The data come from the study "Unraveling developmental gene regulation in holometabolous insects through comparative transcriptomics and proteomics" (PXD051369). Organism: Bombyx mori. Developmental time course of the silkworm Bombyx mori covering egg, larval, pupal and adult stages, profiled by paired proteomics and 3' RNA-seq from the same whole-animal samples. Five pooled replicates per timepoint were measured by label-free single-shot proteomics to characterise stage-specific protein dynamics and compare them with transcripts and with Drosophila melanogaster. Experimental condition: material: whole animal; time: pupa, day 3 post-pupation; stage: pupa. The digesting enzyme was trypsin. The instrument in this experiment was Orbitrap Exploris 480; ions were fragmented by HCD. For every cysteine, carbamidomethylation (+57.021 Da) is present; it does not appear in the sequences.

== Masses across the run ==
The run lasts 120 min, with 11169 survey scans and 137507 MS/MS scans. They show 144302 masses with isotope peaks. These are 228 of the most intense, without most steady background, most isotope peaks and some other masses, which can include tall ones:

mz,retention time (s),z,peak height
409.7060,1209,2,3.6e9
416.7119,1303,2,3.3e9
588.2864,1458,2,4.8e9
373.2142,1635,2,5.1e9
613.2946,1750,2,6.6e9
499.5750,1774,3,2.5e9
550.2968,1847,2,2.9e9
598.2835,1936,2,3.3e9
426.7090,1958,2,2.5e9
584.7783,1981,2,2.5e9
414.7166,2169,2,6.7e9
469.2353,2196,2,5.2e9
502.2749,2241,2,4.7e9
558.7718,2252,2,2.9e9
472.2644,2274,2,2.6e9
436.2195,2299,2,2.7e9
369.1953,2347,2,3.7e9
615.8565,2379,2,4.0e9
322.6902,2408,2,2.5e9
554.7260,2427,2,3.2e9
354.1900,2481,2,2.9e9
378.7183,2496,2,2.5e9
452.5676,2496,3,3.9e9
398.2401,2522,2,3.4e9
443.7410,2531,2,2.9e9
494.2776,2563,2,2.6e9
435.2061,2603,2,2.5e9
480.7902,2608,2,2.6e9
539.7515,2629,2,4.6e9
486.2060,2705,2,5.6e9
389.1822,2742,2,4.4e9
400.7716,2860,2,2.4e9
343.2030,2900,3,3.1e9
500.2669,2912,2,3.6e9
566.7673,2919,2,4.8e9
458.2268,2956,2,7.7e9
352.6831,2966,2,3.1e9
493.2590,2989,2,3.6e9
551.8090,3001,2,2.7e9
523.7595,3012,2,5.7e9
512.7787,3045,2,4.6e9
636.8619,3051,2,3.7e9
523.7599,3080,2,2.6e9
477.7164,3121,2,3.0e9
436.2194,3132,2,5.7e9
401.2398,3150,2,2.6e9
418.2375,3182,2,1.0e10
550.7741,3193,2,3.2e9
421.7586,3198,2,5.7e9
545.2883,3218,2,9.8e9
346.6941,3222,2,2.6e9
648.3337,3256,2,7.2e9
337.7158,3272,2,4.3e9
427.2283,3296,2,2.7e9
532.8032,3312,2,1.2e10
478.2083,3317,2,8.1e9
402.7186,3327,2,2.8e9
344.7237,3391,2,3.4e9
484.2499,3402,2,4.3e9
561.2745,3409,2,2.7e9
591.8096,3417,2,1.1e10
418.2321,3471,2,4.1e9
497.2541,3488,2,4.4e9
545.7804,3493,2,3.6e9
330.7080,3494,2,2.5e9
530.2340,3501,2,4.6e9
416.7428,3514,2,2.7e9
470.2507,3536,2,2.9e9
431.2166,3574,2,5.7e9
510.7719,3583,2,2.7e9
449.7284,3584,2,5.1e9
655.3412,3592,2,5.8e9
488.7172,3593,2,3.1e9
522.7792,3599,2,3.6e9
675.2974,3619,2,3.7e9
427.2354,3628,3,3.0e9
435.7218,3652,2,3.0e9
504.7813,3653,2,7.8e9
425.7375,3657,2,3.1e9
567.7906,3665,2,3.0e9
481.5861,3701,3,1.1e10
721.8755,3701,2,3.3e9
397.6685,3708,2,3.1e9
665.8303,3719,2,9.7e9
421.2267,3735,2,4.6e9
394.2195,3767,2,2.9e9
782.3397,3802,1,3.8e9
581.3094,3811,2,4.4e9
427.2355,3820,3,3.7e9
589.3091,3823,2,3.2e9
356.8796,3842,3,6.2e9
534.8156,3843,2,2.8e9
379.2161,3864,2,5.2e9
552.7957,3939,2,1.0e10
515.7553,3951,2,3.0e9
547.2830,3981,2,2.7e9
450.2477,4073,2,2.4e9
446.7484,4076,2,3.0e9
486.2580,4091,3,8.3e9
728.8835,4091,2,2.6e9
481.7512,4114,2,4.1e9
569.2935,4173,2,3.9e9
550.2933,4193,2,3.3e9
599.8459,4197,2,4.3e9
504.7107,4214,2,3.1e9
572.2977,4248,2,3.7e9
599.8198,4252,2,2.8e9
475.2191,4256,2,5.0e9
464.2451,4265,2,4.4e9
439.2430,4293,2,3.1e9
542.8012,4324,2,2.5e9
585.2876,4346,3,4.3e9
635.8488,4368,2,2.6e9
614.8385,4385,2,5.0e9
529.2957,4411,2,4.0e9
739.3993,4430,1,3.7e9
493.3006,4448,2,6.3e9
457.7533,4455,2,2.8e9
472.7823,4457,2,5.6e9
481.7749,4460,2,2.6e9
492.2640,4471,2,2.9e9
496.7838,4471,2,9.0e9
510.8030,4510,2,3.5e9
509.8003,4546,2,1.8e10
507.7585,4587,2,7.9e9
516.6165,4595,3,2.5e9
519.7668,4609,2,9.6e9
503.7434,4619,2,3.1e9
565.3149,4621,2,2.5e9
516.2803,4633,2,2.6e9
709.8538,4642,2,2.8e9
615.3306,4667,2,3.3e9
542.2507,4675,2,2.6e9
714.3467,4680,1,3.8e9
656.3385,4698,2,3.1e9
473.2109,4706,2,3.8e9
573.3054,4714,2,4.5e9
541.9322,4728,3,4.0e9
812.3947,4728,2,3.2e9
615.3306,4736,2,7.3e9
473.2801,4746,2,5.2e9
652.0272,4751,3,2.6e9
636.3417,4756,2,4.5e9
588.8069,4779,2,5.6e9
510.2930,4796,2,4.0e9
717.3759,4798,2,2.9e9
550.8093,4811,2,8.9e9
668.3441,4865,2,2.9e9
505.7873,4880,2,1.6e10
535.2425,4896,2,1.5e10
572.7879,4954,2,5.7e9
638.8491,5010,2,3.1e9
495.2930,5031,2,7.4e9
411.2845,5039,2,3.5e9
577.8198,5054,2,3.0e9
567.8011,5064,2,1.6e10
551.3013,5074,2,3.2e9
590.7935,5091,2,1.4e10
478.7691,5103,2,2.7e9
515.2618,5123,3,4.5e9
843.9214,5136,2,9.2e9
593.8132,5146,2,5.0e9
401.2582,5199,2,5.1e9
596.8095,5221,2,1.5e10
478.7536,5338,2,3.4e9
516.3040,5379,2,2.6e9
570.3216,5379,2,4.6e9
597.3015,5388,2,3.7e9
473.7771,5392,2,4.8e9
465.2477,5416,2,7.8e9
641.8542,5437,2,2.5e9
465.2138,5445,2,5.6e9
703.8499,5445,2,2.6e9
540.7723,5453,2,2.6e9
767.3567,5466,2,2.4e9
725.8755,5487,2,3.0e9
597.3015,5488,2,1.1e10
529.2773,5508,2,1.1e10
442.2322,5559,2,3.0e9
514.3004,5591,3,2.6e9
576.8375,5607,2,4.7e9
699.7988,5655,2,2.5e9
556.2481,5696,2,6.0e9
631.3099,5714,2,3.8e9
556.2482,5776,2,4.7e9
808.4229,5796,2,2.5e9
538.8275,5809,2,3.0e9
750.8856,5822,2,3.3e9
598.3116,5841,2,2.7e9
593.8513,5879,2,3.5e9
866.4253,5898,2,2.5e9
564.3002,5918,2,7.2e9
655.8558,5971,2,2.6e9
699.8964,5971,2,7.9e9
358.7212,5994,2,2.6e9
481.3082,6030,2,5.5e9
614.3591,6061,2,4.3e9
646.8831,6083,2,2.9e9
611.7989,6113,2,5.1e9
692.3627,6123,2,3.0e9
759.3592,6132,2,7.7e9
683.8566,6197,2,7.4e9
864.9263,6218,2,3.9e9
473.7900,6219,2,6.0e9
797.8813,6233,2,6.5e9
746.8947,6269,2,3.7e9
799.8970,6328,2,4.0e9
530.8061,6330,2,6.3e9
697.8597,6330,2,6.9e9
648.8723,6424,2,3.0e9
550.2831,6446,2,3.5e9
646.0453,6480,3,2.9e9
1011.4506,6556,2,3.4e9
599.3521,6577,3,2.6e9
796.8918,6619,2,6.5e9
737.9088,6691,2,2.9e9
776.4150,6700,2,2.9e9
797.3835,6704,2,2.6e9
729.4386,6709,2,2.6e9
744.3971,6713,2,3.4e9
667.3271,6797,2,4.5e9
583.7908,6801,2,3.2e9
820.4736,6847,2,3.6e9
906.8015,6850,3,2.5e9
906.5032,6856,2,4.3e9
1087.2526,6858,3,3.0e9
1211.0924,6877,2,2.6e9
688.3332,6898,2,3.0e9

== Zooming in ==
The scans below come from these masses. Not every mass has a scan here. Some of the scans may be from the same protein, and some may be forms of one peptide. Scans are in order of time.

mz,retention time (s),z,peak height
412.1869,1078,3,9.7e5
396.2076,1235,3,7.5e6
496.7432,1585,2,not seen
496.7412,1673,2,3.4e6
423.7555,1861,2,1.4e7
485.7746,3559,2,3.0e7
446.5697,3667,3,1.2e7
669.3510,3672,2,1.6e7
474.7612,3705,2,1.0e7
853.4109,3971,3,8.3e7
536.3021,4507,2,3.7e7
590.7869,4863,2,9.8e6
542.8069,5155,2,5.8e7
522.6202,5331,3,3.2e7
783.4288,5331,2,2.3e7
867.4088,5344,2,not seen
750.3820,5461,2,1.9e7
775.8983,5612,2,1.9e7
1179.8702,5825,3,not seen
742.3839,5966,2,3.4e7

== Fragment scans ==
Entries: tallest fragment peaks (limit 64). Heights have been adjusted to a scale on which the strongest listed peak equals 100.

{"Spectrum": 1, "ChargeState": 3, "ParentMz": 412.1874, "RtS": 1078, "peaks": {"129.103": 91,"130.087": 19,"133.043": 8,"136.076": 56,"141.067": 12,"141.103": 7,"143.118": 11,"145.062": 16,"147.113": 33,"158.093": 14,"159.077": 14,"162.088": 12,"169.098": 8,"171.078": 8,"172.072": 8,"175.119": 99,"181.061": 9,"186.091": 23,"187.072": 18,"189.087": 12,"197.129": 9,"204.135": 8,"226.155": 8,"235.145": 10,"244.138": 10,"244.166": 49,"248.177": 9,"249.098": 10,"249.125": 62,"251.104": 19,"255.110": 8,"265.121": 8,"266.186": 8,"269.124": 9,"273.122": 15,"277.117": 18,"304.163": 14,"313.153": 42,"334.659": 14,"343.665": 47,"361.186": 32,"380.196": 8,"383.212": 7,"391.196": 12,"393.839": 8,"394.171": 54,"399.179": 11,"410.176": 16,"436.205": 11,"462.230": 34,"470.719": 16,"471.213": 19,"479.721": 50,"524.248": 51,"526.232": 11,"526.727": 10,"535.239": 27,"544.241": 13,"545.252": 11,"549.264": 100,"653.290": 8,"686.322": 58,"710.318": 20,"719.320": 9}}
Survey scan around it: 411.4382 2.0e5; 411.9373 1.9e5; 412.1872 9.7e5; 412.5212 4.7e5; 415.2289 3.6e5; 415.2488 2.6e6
Ions assigned:
* 175.119 = y1+
* 304.163 = y2+
* 391.196 = y3+
* 462.230 = y4+
* 549.264 = y5+
* 686.322 = y6+
* 343.665 = y6++
* 436.205 = y8++
* 479.721 = y9++
* 544.241 = y10++
* 277.117 = b2+
* 158.093 = y1-NH3+
* 334.659 = y6-H2O++
* 399.179 = y7-NH3++
* 470.719 = y9-H2O++
* 471.213 = y9-NH3++
* 535.239 = y10-H2O++
* 249.125 = a2+
* 141.067 = int(SA-H2O)
* 145.062 = int(SG)
* 159.077 = int(SA)
* 255.110 = int(SGQ-H2O)
* 273.122 = int(SGQ)
* 410.176 = int(SGQH)
Plausible peptides:
#1 FESGQHSASER, probability 0.99
From: LIM zinc-binding domain-containing protein (A0A8R2GDI7)

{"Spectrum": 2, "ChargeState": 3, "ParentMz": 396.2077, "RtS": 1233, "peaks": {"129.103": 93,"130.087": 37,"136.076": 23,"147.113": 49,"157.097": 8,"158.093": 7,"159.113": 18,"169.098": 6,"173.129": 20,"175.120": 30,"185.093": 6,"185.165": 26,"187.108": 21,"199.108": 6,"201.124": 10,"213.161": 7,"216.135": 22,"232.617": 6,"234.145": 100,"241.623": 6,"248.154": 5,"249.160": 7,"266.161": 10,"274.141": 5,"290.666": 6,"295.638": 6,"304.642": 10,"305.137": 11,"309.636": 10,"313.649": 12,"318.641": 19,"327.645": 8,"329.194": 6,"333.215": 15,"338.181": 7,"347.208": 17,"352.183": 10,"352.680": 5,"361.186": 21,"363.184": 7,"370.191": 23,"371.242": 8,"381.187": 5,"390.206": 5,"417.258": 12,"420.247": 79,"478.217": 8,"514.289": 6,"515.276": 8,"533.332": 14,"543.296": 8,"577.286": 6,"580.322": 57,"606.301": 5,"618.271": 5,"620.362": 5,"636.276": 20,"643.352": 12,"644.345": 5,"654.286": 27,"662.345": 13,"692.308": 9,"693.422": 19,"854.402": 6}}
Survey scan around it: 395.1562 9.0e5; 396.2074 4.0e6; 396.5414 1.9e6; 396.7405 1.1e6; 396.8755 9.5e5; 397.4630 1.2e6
Ions assigned:
* 147.113 = y1+
* 234.145 = y2+
* 333.215 = y3+
* 420.247 = y4+
* 533.332 = y5+
* 620.362 = y6+
* 266.161 = b2+
* 381.187 = b3+
* 654.286 = b6+
* 327.645 = b6++
* 854.402 = b8+
* 129.103 = y1-H2O+
* 130.087 = y1-NH3+
* 216.135 = y2-H2O+
* 248.154 = b2-H2O+
* 363.184 = b3-H2O+
* 636.276 = b6-H2O+
* 318.641 = b6-H2O++
* 390.206 = prec-H2O+++
* 159.113 = int(SV-CO)
* 169.098 = int(SV-H2O)
* 173.129 = int(SI-CO)
* 187.108 = int(SV)
* 201.124 = int(SI)
* 274.141 = int(SVS)
Plausible peptides:
#1 HKDEGSISVSK, probability 0.99
From: LIM zinc-binding domain-containing protein (A0A8R2GDI7)

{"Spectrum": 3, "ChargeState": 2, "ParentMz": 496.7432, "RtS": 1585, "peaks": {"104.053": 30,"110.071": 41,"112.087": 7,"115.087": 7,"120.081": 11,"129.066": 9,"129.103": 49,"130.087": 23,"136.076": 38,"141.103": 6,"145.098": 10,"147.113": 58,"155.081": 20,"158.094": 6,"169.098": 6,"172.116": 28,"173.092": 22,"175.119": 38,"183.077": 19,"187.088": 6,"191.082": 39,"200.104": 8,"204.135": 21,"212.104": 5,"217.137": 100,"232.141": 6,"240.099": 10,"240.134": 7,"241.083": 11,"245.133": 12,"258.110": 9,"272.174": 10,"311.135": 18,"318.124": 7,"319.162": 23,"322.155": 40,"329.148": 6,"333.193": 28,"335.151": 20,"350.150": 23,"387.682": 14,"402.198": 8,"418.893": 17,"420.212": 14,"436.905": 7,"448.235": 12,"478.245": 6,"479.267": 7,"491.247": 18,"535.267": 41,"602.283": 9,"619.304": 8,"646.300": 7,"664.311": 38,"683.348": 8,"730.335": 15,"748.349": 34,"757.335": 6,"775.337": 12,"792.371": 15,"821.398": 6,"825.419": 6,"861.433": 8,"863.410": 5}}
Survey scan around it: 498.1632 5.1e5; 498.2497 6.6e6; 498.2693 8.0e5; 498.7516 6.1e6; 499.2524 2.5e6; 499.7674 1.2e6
Ions assigned:
* 147.113 = y1+
* 204.135 = y2+
* 319.162 = y3+
* 420.212 = y4+
* 491.247 = y5+
* 619.304 = y6+
* 748.349 = y7+
* 861.433 = y8+
* 245.133 = b2+
* 129.103 = y1-H2O+
* 130.087 = y1-NH3+
* 402.198 = y4-H2O+
* 602.283 = y6-NH3+
* 730.335 = y7-H2O+
* 217.137 = a2+
* 311.135 = int(EQA-H2O)
* 329.148 = int(EQA)
* 104.053 = immonium M
Plausible peptides:
#1 MIEQATN(deam)GK, probability 0.90
From: Serpin-14 (100272178, C0J8G3)

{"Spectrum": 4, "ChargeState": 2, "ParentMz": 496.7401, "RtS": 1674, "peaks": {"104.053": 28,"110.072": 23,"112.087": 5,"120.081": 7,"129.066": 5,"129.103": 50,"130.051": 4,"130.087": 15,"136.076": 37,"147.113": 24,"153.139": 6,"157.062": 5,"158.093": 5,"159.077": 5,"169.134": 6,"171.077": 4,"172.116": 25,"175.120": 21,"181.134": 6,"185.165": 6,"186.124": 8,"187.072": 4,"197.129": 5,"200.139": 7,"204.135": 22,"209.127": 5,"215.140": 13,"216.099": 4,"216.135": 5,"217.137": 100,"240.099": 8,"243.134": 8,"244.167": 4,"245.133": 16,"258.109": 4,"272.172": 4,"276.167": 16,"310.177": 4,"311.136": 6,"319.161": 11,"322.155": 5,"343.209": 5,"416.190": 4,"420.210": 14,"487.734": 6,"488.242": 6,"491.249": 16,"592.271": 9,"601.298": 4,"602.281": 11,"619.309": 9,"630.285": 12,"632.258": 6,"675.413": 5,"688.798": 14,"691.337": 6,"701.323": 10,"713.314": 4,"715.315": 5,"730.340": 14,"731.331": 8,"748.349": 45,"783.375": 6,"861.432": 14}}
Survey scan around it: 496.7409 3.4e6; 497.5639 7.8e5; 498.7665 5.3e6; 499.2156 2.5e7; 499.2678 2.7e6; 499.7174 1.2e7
Same precursor as scan 3. The peaks in common include that scan's y1+, y2+, y3+, y4+, y5+, y6+, y7+ and y8+.
Ions assigned:
* 147.113 = y1+
* 204.135 = y2+
* 319.161 = y3+
* 420.210 = y4+
* 491.249 = y5+
* 619.309 = y6+
* 748.349 = y7+
* 861.432 = y8+
* 245.133 = b2+
* 129.103 = y1-H2O+
* 130.087 = y1-NH3+
* 186.124 = y2-H2O+
* 601.298 = y6-H2O+
* 602.281 = y6-NH3+
* 730.340 = y7-H2O+
* 217.137 = a2+
* 487.734 = prec-H2O++
* 215.140 = int(IE-CO)
* 240.099 = int(EQ-H2O)
* 243.134 = int(IE)
* 258.109 = int(EQ)
* 104.053 = immonium M
Plausible peptides:
#1 MIEQATN(deam)GK, probability 0.99
From: Serpin-14 (100272178, C0J8G3)

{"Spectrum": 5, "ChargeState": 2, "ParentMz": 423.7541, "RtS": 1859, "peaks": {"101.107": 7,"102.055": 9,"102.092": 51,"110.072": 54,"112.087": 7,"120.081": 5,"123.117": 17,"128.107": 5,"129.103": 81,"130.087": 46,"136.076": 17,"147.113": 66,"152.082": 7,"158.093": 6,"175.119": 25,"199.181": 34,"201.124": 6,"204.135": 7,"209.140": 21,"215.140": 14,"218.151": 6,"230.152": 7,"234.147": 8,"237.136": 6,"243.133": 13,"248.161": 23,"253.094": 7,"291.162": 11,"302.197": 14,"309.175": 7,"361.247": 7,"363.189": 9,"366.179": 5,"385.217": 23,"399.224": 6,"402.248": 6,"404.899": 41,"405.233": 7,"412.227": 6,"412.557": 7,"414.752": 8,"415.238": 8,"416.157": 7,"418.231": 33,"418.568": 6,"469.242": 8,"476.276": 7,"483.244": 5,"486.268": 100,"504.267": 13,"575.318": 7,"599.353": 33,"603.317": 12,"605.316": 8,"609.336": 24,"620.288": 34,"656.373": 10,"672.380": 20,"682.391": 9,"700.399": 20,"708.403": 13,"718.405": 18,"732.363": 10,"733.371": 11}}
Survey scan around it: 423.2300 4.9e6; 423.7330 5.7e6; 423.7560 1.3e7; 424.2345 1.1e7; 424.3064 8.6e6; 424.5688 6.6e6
Ions assigned:
* 147.113 = y1+
* 248.161 = y2+
* 361.247 = y3+
* 476.276 = y4+
* 486.268 = b4+
* 599.353 = b5+
* 700.399 = b6+
* 129.103 = y1-H2O+
* 130.087 = y1-NH3+
* 230.152 = y2-H2O+
* 469.242 = b4-NH3+
* 682.391 = b6-H2O+
* 414.752 = prec-H2O++
* 101.107 = immonium K
* 112.087 = immonium R-NH3
Plausible peptides:
#1 RLTDITK, probability 0.70
#2 other, probability 0.30
From: Vacuolar protein sorting-associated protein 26 (101736916, A0A8R2AG03), if the peptide is right

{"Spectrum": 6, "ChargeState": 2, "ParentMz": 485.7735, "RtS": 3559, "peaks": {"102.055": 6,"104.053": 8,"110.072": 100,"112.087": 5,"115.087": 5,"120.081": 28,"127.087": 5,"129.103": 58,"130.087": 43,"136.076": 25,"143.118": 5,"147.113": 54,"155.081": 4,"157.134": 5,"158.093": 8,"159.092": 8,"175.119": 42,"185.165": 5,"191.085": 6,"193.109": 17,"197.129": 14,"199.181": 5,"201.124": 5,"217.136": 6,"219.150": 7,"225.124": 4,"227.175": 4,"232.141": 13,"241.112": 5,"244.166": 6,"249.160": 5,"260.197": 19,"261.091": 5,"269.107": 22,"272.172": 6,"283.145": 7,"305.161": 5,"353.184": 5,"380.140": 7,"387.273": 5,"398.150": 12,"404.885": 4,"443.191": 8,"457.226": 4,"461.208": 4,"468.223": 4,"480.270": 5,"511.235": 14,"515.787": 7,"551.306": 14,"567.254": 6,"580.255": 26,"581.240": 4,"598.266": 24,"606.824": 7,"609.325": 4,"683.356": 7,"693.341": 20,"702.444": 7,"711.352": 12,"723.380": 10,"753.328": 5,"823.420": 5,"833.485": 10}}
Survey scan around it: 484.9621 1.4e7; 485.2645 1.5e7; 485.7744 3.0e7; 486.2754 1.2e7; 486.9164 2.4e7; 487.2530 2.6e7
Ions assigned:
* 147.113 = y1+
* 260.197 = y2+
* 702.444 = y6+
* 833.485 = y7+
* 269.107 = b2+
* 398.150 = b3+
* 511.235 = b4+
* 598.266 = b5+
* 711.352 = b6+
* 129.103 = y1-H2O+
* 130.087 = y1-NH3+
* 380.140 = b3-H2O+
* 580.255 = b5-H2O+
* 693.341 = b6-H2O+
* 241.112 = a2+
* 683.356 = a6+
* 199.181 = int(II-CO)
* 201.124 = int(IS)
* 227.175 = int(II)
* 261.091 = int(ME)
* 461.208 = int(MEIS)
* 102.055 = immonium E
* 104.053 = immonium M
* 110.072 = immonium H
Plausible peptides:
#1 HMEISIIK, probability 0.99
From: Vacuolar protein sorting-associated protein 26 (101736916, A0A8R2AG03)

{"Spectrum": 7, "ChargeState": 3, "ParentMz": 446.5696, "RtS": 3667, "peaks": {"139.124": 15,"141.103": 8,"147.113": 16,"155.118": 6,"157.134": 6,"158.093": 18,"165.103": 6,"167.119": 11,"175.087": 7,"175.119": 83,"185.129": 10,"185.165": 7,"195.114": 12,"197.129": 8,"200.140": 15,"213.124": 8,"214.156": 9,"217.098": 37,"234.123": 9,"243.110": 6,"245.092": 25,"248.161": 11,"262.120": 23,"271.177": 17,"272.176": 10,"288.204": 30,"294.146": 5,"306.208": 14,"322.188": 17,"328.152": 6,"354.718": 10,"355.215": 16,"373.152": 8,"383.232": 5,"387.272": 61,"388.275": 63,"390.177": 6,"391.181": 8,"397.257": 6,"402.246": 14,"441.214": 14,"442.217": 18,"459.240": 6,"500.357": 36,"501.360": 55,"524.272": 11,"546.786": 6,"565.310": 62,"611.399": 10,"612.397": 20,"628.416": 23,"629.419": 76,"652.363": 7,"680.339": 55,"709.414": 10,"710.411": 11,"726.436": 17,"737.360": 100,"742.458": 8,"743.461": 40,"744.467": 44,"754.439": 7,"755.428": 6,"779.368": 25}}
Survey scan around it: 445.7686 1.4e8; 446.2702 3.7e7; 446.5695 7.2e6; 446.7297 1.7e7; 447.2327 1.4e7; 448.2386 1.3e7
Ions assigned:
* 147.113 = y1+
* 248.161 = y2+
* 524.272 = y4+
* 652.363 = y5+
* 383.232 = y6++
* 546.786 = y9-H2O++
* 200.140 = a2+
Plausible peptides:
#1 NIETDLKFETK, probability 0.90
From: Serpin-14 (100272178, C0J8G3)
Likely co-fragmented peptide: FNQIVLR [z=2] - y1+ 175.119, b2+ 262.120, y2+ 288.204, y3+ 387.272, b3+ 390.177, y4+ 500.357, y5+ 628.416, y6+ 742.458

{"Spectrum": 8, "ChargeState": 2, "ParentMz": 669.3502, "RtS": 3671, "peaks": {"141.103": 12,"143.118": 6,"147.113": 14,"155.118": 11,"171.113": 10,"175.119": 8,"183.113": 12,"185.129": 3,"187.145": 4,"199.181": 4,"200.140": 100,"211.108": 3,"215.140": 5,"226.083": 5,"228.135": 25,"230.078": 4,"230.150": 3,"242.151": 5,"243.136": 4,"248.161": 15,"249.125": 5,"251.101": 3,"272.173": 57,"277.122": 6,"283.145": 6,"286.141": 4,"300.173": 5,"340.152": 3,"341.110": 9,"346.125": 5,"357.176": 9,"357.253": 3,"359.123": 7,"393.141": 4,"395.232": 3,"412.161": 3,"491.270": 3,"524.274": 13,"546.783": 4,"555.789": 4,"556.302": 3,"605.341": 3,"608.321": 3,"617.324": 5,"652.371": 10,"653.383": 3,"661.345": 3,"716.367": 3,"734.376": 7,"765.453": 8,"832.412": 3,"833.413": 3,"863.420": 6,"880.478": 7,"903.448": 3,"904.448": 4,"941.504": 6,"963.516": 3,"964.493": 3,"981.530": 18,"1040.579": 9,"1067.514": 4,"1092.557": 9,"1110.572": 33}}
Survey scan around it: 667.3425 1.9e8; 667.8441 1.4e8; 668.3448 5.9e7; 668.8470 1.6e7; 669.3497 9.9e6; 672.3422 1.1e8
The same neutral mass as scan 7, in a different charge state and at about the same time. Recurring here: scan 7's y1+, y2+, y4+ and y5+.
Ions assigned:
* 147.113 = y1+
* 248.161 = y2+
* 524.274 = y4+
* 652.371 = y5+
* 765.453 = y6+
* 880.478 = y7+
* 981.530 = y8+
* 491.270 = y8++
* 1110.572 = y9+
* 555.789 = y9++
* 228.135 = b2+
* 357.176 = b3+
* 230.150 = y2-H2O+
* 963.516 = y8-H2O+
* 964.493 = y8-NH3+
* 1092.557 = y9-H2O+
* 546.783 = y9-H2O++
* 211.108 = b2-NH3+
* 340.152 = b3-NH3+
* 200.140 = a2+
* 215.140 = int(IE-CO)
* 243.136 = int(IE)
* 249.125 = int(FE-CO)
* 277.122 = int(FE)
* 346.125 = int(ETD)
Plausible peptides:
#1 NIETDLKFETK, probability 0.99
From: Serpin-14 (100272178, C0J8G3)

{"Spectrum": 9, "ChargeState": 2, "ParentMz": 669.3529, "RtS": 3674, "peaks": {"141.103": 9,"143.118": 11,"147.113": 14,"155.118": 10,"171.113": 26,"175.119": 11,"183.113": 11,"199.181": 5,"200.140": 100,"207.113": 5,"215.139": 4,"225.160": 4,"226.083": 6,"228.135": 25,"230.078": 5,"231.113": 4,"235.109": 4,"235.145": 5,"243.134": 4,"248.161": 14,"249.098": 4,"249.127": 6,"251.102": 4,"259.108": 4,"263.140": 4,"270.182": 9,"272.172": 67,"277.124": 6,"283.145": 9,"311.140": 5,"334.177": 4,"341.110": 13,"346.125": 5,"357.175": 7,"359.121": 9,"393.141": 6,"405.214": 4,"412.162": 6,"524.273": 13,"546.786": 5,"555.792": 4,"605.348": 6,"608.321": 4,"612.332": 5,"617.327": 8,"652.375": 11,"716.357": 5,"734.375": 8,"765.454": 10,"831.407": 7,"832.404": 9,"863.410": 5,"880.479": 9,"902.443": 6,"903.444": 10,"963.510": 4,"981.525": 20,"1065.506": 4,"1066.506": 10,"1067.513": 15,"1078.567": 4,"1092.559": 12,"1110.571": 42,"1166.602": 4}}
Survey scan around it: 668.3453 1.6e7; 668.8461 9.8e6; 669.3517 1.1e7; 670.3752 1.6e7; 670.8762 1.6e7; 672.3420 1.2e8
Same neutral mass as scan 7, in a different charge state and at about the same time. Recurring here: scan 7's y1+, y2+, y4+ and y5+.
Ions assigned:
* 147.113 = y1+
* 248.161 = y2+
* 524.273 = y4+
* 652.375 = y5+
* 765.454 = y6+
* 880.479 = y7+
* 981.525 = y8+
* 1110.571 = y9+
* 555.792 = y9++
* 612.332 = y10++
* 228.135 = b2+
* 357.175 = b3+
* 963.510 = y8-H2O+
* 1092.559 = y9-H2O+
* 546.786 = y9-H2O++
* 200.140 = a2+
* 215.139 = int(IE-CO)
* 243.134 = int(IE)
* 346.125 = int(ETD)
* 405.214 = int(KFE)
Plausible peptides:
#1 NIETDLKFETK, probability 0.99
From: Serpin-14 (100272178, C0J8G3)

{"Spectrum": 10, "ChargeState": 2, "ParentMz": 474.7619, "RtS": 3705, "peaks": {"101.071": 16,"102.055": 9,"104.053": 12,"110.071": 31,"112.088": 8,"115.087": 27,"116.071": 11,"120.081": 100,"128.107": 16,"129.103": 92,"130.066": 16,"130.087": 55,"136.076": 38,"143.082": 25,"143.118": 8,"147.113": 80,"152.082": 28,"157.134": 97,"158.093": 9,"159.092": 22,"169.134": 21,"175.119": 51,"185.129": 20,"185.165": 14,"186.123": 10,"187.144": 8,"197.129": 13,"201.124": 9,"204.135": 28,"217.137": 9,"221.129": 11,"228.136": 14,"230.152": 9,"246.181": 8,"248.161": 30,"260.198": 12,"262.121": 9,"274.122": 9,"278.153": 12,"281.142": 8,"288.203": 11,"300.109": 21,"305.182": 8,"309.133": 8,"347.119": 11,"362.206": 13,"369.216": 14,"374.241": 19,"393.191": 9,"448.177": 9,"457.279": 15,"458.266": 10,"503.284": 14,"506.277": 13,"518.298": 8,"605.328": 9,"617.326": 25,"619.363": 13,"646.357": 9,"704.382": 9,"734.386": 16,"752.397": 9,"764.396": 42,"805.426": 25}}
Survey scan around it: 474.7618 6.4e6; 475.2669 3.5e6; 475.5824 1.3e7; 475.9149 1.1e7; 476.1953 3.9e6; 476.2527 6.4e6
Ions assigned:
* 147.113 = y1+
* 204.135 = y2+
* 374.241 = y4+
* 503.284 = y5+
* 617.326 = y6+
* 764.396 = y7+
* 185.129 = b2+
* 129.103 = y1-H2O+
* 130.087 = y1-NH3+
* 186.123 = y2-H2O+
* 157.134 = a2+
* 228.136 = int(GIG)
* 102.055 = immonium E
* 120.081 = immonium F
Plausible peptides:
#1 ALFNEGIGK, probability 0.99
From: LIM zinc-binding domain-containing protein (A0A8R2GDI7)

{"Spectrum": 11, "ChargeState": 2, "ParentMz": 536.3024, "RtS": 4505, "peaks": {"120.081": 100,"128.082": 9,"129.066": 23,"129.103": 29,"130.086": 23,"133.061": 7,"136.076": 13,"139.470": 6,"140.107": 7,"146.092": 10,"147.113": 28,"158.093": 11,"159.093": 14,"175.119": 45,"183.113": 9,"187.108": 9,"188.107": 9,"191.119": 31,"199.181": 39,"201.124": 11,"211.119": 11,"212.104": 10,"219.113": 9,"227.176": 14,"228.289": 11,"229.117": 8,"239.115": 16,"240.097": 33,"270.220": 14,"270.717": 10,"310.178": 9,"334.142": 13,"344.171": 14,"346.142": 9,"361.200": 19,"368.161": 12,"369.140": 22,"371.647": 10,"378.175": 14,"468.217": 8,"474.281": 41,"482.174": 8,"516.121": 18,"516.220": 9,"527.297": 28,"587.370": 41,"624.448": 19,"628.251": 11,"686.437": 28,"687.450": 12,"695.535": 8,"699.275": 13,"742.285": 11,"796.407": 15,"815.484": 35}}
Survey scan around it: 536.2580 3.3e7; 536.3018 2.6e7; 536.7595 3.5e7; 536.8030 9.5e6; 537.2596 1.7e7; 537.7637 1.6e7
Ions assigned:
* 175.119 = y1+
* 361.200 = y2+
* 474.281 = y3+
* 587.370 = y4+
* 686.437 = y5+
* 815.484 = y6+
* 158.093 = y1-NH3+
* 344.171 = y2-NH3+
* 239.115 = b2-H2O+
* 240.097 = b2-NH3+
* 368.161 = b3-H2O+
* 369.140 = b3-NH3+
* 468.217 = b4-NH3+
* 527.297 = prec-H2O++
* 159.093 = immonium W
Plausible peptides:
#1 QQEVILWR, probability 0.99
From: Vacuolar protein sorting-associated protein 26 (101736916, A0A8R2AG03)

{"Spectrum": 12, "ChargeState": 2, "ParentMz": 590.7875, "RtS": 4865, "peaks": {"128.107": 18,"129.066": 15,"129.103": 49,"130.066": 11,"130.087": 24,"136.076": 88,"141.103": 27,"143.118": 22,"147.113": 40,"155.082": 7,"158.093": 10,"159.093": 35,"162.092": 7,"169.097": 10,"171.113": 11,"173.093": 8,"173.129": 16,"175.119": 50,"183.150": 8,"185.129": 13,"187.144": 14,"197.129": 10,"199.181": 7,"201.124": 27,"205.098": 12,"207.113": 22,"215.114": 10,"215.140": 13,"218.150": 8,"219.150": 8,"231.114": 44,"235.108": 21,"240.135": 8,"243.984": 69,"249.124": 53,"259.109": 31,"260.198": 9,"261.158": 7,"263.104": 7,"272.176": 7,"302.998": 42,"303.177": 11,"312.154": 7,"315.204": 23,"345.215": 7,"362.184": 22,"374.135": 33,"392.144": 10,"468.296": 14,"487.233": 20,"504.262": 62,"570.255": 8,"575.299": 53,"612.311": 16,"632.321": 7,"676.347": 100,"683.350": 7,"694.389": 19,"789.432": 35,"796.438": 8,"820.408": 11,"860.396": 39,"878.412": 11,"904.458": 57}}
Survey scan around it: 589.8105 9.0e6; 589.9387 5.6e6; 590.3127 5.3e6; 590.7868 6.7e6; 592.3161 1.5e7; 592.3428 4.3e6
Ions assigned:
* 175.119 = y1+
* 504.262 = y4+
* 575.299 = y5+
* 676.347 = y6+
* 789.432 = y7+
* 904.458 = y8+
* 392.144 = b3+
* 158.093 = y1-NH3+
* 487.233 = y4-NH3+
* 259.109 = b2-H2O+
* 374.135 = b3-H2O+
* 249.124 = a2+
Plausible peptides:
#1 EFDLTAPMTR, probability 0.99
From: YTH domain-containing protein (A0A8R2AJJ2)

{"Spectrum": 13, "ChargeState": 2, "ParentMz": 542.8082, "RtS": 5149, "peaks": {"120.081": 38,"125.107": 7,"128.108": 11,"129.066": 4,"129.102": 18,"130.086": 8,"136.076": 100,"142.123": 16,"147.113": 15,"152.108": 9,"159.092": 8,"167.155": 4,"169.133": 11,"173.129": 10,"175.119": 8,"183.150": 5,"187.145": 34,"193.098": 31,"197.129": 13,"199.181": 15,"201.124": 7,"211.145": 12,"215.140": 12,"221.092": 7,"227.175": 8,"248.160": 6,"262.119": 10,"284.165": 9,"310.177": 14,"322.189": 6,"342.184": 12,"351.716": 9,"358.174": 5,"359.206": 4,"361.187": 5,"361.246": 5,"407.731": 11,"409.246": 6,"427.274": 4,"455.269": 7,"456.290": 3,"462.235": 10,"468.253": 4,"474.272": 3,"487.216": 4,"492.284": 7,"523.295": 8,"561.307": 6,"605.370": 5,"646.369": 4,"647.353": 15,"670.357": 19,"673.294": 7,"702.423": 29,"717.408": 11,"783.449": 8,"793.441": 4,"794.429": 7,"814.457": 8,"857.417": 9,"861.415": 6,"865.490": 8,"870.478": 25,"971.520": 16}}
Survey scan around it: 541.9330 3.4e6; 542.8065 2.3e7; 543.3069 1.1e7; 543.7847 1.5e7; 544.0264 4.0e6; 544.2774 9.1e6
Ions assigned:
* 147.113 = y1+
* 310.177 = y2+
* 409.246 = y3+
* 523.295 = y4+
* 670.357 = y5+
* 783.449 = y6+
* 870.478 = y7+
* 971.520 = y8+
* 215.140 = b2+
* 129.102 = y1-H2O+
* 130.086 = y1-NH3+
* 197.129 = b2-H2O+
* 284.165 = b3-H2O+
* 187.145 = a2+
* 173.129 = int(SL-CO)
* 201.124 = int(SL)
* 262.119 = int(FN)
* 361.187 = int(FNV)
* 462.235 = int(SLFN)
* 474.272 = int(LFNV)
* 120.081 = immonium F
* 136.076 = immonium Y
Plausible peptides:
#1 LTSLFNVYK, probability 0.99
From: Serpin-14 (100272178, C0J8G3)

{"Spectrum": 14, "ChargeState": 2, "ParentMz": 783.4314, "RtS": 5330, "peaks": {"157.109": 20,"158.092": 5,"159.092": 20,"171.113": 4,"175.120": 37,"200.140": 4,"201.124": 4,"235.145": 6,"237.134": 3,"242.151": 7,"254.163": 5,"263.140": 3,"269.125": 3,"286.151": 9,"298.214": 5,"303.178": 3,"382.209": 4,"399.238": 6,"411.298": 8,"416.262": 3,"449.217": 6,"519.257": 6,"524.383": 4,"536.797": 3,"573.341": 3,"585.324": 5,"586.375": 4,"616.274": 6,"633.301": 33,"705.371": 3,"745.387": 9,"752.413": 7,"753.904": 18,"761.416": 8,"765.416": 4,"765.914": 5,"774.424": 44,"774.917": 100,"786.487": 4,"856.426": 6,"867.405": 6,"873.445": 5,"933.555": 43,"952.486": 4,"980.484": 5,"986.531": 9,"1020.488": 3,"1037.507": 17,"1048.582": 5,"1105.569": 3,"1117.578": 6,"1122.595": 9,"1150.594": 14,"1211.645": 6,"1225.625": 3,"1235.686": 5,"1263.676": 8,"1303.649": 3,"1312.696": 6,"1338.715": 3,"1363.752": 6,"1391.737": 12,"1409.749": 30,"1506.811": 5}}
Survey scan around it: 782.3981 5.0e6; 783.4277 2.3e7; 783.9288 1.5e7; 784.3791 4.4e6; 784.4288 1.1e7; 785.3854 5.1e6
Ions assigned:
* 175.120 = y1+
* 303.178 = y2+
* 416.262 = y3+
* 786.487 = y7+
* 933.555 = y8+
* 1048.582 = y9+
* 1211.645 = y10+
* 1312.696 = y11+
* 1409.749 = y12+
* 705.371 = y12++
* 254.163 = b2+
* 633.301 = b5+
* 867.405 = b7+
* 980.484 = b8+
* 1037.507 = b9+
* 519.257 = b9++
* 1150.594 = b10+
* 1263.676 = b11+
* 1391.737 = b12+
* 157.109 = y1-H2O+
* 158.092 = y1-NH3+
* 286.151 = y2-NH3+
* 399.238 = y3-NH3+
* 237.134 = b2-NH3+
* 616.274 = b5-NH3+
* 1020.488 = b9-NH3+
* 952.486 = a8+
* 1122.595 = a10+
* 1235.686 = a11+
* 774.424 = prec-H2O++
* 774.917 = prec-NH3++
* 171.113 = int(IG)
* 201.124 = int(SI)
* 242.151 = int(LQ)
Plausible peptides:
#1 RPTYDFSIGILQR, probability 0.90
From: Serpin-14 (100272178, C0J8G3)
Likely co-fragmented peptide: VYWMLQGDQGQLK [z=2] - b2+ 263.140, b3+ 449.217, y5+ 573.341, y7+ 745.387, y8+ 873.445, y9+ 986.531, y10+ 1117.578, y11+ 1303.649

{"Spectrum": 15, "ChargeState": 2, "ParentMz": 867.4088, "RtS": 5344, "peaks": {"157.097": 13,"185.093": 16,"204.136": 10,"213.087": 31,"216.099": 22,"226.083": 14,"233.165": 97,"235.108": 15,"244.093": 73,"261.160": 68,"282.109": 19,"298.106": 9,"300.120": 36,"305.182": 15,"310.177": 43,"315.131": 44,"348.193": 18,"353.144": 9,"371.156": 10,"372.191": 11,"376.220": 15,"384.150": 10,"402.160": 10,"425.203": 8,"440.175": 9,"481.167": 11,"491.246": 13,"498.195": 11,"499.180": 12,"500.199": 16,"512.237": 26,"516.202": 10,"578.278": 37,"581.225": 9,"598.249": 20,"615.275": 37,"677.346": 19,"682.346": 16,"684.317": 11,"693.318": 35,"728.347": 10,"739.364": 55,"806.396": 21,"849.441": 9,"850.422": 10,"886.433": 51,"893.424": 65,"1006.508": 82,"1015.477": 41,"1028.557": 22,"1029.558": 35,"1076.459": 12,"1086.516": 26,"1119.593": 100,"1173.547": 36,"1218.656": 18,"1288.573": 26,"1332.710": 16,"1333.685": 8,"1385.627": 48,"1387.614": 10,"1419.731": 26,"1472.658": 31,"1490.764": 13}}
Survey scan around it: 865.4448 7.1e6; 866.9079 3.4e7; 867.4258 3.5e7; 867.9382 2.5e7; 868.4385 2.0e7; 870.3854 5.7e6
Ions assigned:
* 310.177 = y2+
* 425.203 = y3+
* 512.237 = y4+
* 682.346 = y6+
* 739.364 = y7+
* 886.433 = y8+
* 1015.477 = y9+
* 1086.516 = y10+
* 1173.547 = y11+
* 1288.573 = y12+
* 1385.627 = y13+
* 693.318 = y13++
* 1472.658 = y14+
* 261.160 = b2+
* 348.193 = b3+
* 684.317 = y13-H2O++
* 233.165 = a2+
* 157.097 = int(SP-CO)
* 185.093 = int(SP)
* 213.087 = int(PD)
* 235.108 = int(FS)
* 282.109 = int(SPD-H2O)
* 300.120 = int(SPD)
* 371.156 = int(PDSA)
* 500.199 = int(PDSAE)
Plausible peptides:
#1 IFSPDSAEFGGISDYK isolated at M+1, probability 0.99
From: Serpin-14 (100272178, C0J8G3)

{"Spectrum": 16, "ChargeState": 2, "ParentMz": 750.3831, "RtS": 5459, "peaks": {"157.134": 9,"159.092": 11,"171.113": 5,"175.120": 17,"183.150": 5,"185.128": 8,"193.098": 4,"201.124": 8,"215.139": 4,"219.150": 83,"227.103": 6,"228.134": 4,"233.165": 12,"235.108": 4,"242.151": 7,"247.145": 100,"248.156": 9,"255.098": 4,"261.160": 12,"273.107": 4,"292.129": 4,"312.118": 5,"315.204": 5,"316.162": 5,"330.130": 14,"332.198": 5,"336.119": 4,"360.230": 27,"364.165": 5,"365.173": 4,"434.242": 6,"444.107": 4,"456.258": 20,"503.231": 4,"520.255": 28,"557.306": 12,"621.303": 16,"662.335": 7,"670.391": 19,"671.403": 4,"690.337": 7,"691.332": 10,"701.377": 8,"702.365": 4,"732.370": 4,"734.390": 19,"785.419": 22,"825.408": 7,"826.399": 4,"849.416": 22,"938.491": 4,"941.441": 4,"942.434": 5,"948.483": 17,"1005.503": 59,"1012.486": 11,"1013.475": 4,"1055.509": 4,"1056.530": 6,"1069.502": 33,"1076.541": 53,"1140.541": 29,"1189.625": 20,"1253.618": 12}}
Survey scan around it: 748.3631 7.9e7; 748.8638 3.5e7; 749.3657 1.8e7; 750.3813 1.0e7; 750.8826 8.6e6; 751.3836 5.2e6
Ions assigned:
* 175.120 = y1+
* 520.255 = y4+
* 621.303 = y5+
* 734.390 = y6+
* 849.416 = y7+
* 1012.486 = y8+
* 1069.502 = y9+
* 1140.541 = y10+
* 1253.618 = y11+
* 247.145 = b2+
* 360.230 = b3+
* 456.258 = y4-CH4SO+
* 503.231 = y4-NH3+
* 557.306 = y5-CH4SO+
* 670.391 = y6-CH4SO+
* 785.419 = y7-CH4SO+
* 948.483 = y8-CH4SO+
* 1005.503 = y9-CH4SO+
* 1076.541 = y10-CH4SO+
* 1189.625 = y11-CH4SO+
* 219.150 = a2+
* 157.134 = int(LA-CO)
* 185.128 = int(LA)
* 215.139 = int(LT)
* 233.165 = int(FL-CO)
* 242.151 = int(LAG)
* 261.160 = int(FL)
* 292.129 = int(AGY)
* 332.198 = int(FLA)
* 336.119 = int(GYD)
Plausible peptides:
#1 VFLAGYDLTPTM(ox)R, probability 0.99
From: Vacuolar protein sorting-associated protein 26 (101736916, A0A8R2AG03)

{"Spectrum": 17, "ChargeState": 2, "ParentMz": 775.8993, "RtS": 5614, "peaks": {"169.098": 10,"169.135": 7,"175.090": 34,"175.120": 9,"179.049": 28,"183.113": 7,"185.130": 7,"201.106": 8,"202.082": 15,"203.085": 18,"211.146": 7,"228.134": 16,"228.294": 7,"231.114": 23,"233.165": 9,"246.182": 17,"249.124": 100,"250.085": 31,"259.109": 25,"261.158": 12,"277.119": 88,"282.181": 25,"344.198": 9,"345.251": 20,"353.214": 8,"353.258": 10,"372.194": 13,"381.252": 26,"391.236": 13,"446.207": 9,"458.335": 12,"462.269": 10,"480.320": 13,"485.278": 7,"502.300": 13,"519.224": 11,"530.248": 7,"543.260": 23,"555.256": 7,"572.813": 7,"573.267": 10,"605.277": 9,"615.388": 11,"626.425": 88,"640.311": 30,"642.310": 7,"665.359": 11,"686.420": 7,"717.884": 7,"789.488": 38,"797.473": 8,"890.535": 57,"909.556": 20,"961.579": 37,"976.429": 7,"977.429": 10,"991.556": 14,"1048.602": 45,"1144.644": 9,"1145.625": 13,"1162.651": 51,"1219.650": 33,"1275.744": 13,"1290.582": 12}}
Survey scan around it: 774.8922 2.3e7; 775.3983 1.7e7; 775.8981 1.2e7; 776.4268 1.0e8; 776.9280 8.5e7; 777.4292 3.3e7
Ions assigned: none
Plausible peptides: unknown
Several fragments fit a peptide of similar m/z: EFINSATYPALVVK [z=2] - y2+ 246.182, b2+ 277.119, y3+ 345.251, y4+ 458.335, y6+ 626.425, y7+ 789.488, y8+ 890.535, y10+ 1048.602, y11+ 1162.651

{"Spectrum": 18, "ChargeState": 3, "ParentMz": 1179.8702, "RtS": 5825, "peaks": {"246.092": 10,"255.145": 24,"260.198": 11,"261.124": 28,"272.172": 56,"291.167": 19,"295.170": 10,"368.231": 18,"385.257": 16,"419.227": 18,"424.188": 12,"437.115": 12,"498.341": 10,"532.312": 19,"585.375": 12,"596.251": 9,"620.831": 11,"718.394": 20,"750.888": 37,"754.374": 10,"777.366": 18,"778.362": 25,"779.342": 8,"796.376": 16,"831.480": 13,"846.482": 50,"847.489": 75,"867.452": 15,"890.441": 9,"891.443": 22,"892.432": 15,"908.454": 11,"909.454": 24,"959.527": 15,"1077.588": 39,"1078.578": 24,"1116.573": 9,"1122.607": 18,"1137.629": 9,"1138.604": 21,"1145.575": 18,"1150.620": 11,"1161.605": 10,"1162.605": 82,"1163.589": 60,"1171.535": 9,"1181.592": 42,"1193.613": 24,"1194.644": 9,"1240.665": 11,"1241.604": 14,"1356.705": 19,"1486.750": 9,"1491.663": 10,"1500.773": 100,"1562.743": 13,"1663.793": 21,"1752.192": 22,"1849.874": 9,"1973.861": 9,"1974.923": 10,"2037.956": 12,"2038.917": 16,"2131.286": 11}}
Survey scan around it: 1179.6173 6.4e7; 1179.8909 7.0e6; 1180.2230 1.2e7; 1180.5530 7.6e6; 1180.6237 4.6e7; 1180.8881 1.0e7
Ions assigned: none
Plausible peptides: no confident match

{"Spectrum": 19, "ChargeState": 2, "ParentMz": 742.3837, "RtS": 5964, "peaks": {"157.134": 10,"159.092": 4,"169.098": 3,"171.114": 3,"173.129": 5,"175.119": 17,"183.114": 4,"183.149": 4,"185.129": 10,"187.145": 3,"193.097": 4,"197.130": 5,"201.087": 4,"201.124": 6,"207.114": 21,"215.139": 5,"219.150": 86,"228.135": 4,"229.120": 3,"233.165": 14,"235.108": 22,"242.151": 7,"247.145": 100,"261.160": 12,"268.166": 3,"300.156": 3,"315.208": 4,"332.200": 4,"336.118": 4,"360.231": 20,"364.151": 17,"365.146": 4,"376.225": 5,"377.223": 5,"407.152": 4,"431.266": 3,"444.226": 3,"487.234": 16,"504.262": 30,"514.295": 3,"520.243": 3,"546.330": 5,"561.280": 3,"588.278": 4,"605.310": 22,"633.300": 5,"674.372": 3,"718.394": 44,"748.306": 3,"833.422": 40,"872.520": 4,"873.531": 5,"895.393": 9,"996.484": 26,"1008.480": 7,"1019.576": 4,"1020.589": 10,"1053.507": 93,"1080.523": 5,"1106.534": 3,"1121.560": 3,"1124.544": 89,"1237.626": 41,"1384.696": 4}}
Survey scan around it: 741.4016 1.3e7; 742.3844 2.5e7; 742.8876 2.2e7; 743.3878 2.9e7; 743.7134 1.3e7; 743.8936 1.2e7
Relative to scan 16, the neutral mass is about 16.00 Da lighter. Recurring here: that scan's b2+, b3+ and y1+. Moved by the same mass: scan 16's y4+ to 504.262, y5+ to 605.310, y6+ to 718.394, y7+ to 833.422, y8+ to 996.484.
Ions assigned:
* 175.119 = y1+
* 504.262 = y4+
* 605.310 = y5+
* 718.394 = y6+
* 833.422 = y7+
* 996.484 = y8+
* 1053.507 = y9+
* 1124.544 = y10+
* 1237.626 = y11+
* 1384.696 = y12+
* 247.145 = b2+
* 360.231 = b3+
* 431.266 = b4+
* 487.234 = y4-NH3+
* 588.278 = y5-NH3+
* 1106.534 = y10-H2O+
* 219.150 = a2+
* 157.134 = int(LA-CO)
* 185.129 = int(LA)
* 187.145 = int(LT-CO)
* 197.130 = int(LT-H2O)
* 201.124 = int(DL-CO)
* 215.139 = int(LT)
* 229.120 = int(DL)
* 233.165 = int(FL-CO)
* 242.151 = int(LAG)
* 261.160 = int(FL)
* 300.156 = int(TPT)
* 332.200 = int(FLA)
* 336.118 = int(GYD)
Plausible peptides:
#1 VFLAGYDLTPTMR, probability 0.99
From: Vacuolar protein sorting-associated protein 26 (101736916, A0A8R2AG03)

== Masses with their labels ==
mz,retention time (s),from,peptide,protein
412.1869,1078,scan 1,FESGQHSASER,LIM zinc-binding domain-containing protein (A0A8R2GDI7)
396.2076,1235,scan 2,HKDEGSISVSK,LIM zinc-binding domain-containing protein (A0A8R2GDI7)
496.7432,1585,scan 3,MIEQATN(deam)GK,Serpin-14 (C0J8G3)
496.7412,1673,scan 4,MIEQATN(deam)GK,Serpin-14 (C0J8G3)
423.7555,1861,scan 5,RLTDITK (uncertain),"Vacuolar protein sorting-associated protein 26 (A0A8R2AG03), if the peptide is right"
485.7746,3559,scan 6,HMEISIIK,Vacuolar protein sorting-associated protein 26 (A0A8R2AG03)
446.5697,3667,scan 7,NIETDLKFETK,Serpin-14 (C0J8G3)
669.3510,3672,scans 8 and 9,NIETDLKFETK,Serpin-14 (C0J8G3)
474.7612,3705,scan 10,ALFNEGIGK,LIM zinc-binding domain-containing protein (A0A8R2GDI7)
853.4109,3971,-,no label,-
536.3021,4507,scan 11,QQEVILWR,Vacuolar protein sorting-associated protein 26 (A0A8R2AG03)
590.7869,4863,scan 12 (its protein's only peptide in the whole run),EFDLTAPMTR,YTH domain-containing protein (A0A8R2AJJ2) (rests on one peptide)
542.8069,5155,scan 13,LTSLFNVYK,Serpin-14 (C0J8G3)
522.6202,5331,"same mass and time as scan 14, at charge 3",RPTYDFSIGILQR,Serpin-14 (C0J8G3)
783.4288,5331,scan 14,RPTYDFSIGILQR,Serpin-14 (C0J8G3)
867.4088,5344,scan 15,IFSPDSAEFGGISDYK isolated at M+1,Serpin-14 (C0J8G3)
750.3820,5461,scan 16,VFLAGYDLTPTM(ox)R,Vacuolar protein sorting-associated protein 26 (A0A8R2AG03)
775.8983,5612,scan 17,no label,-
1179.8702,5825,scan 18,no label,-
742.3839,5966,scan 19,VFLAGYDLTPTMR,Vacuolar protein sorting-associated protein 26 (A0A8R2AG03)

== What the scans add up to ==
- Scans 1, 2 and 10: 3 peptides of LIM zinc-binding domain-containing protein (A0A8R2GDI7). These scans cover residues 59-69, 300-310 and 394-402 of its 666 residues.
- Scans 3, 4, 7, 8, 9, 13, 14 and 15: 5 peptides of Serpin-14 (100272178, C0J8G3). These scans cover residues 33-45, 102-112, 159-167, 275-283 and 318-333 of its 399 residues.
- Scans 6, 11, 16 and 19: 3 peptides of Vacuolar protein sorting-associated protein 26 (101736916, A0A8R2AG03). These scans cover residues 204-211, 248-260 and 287-294 of its 431 residues. Scan 5 may belong here too.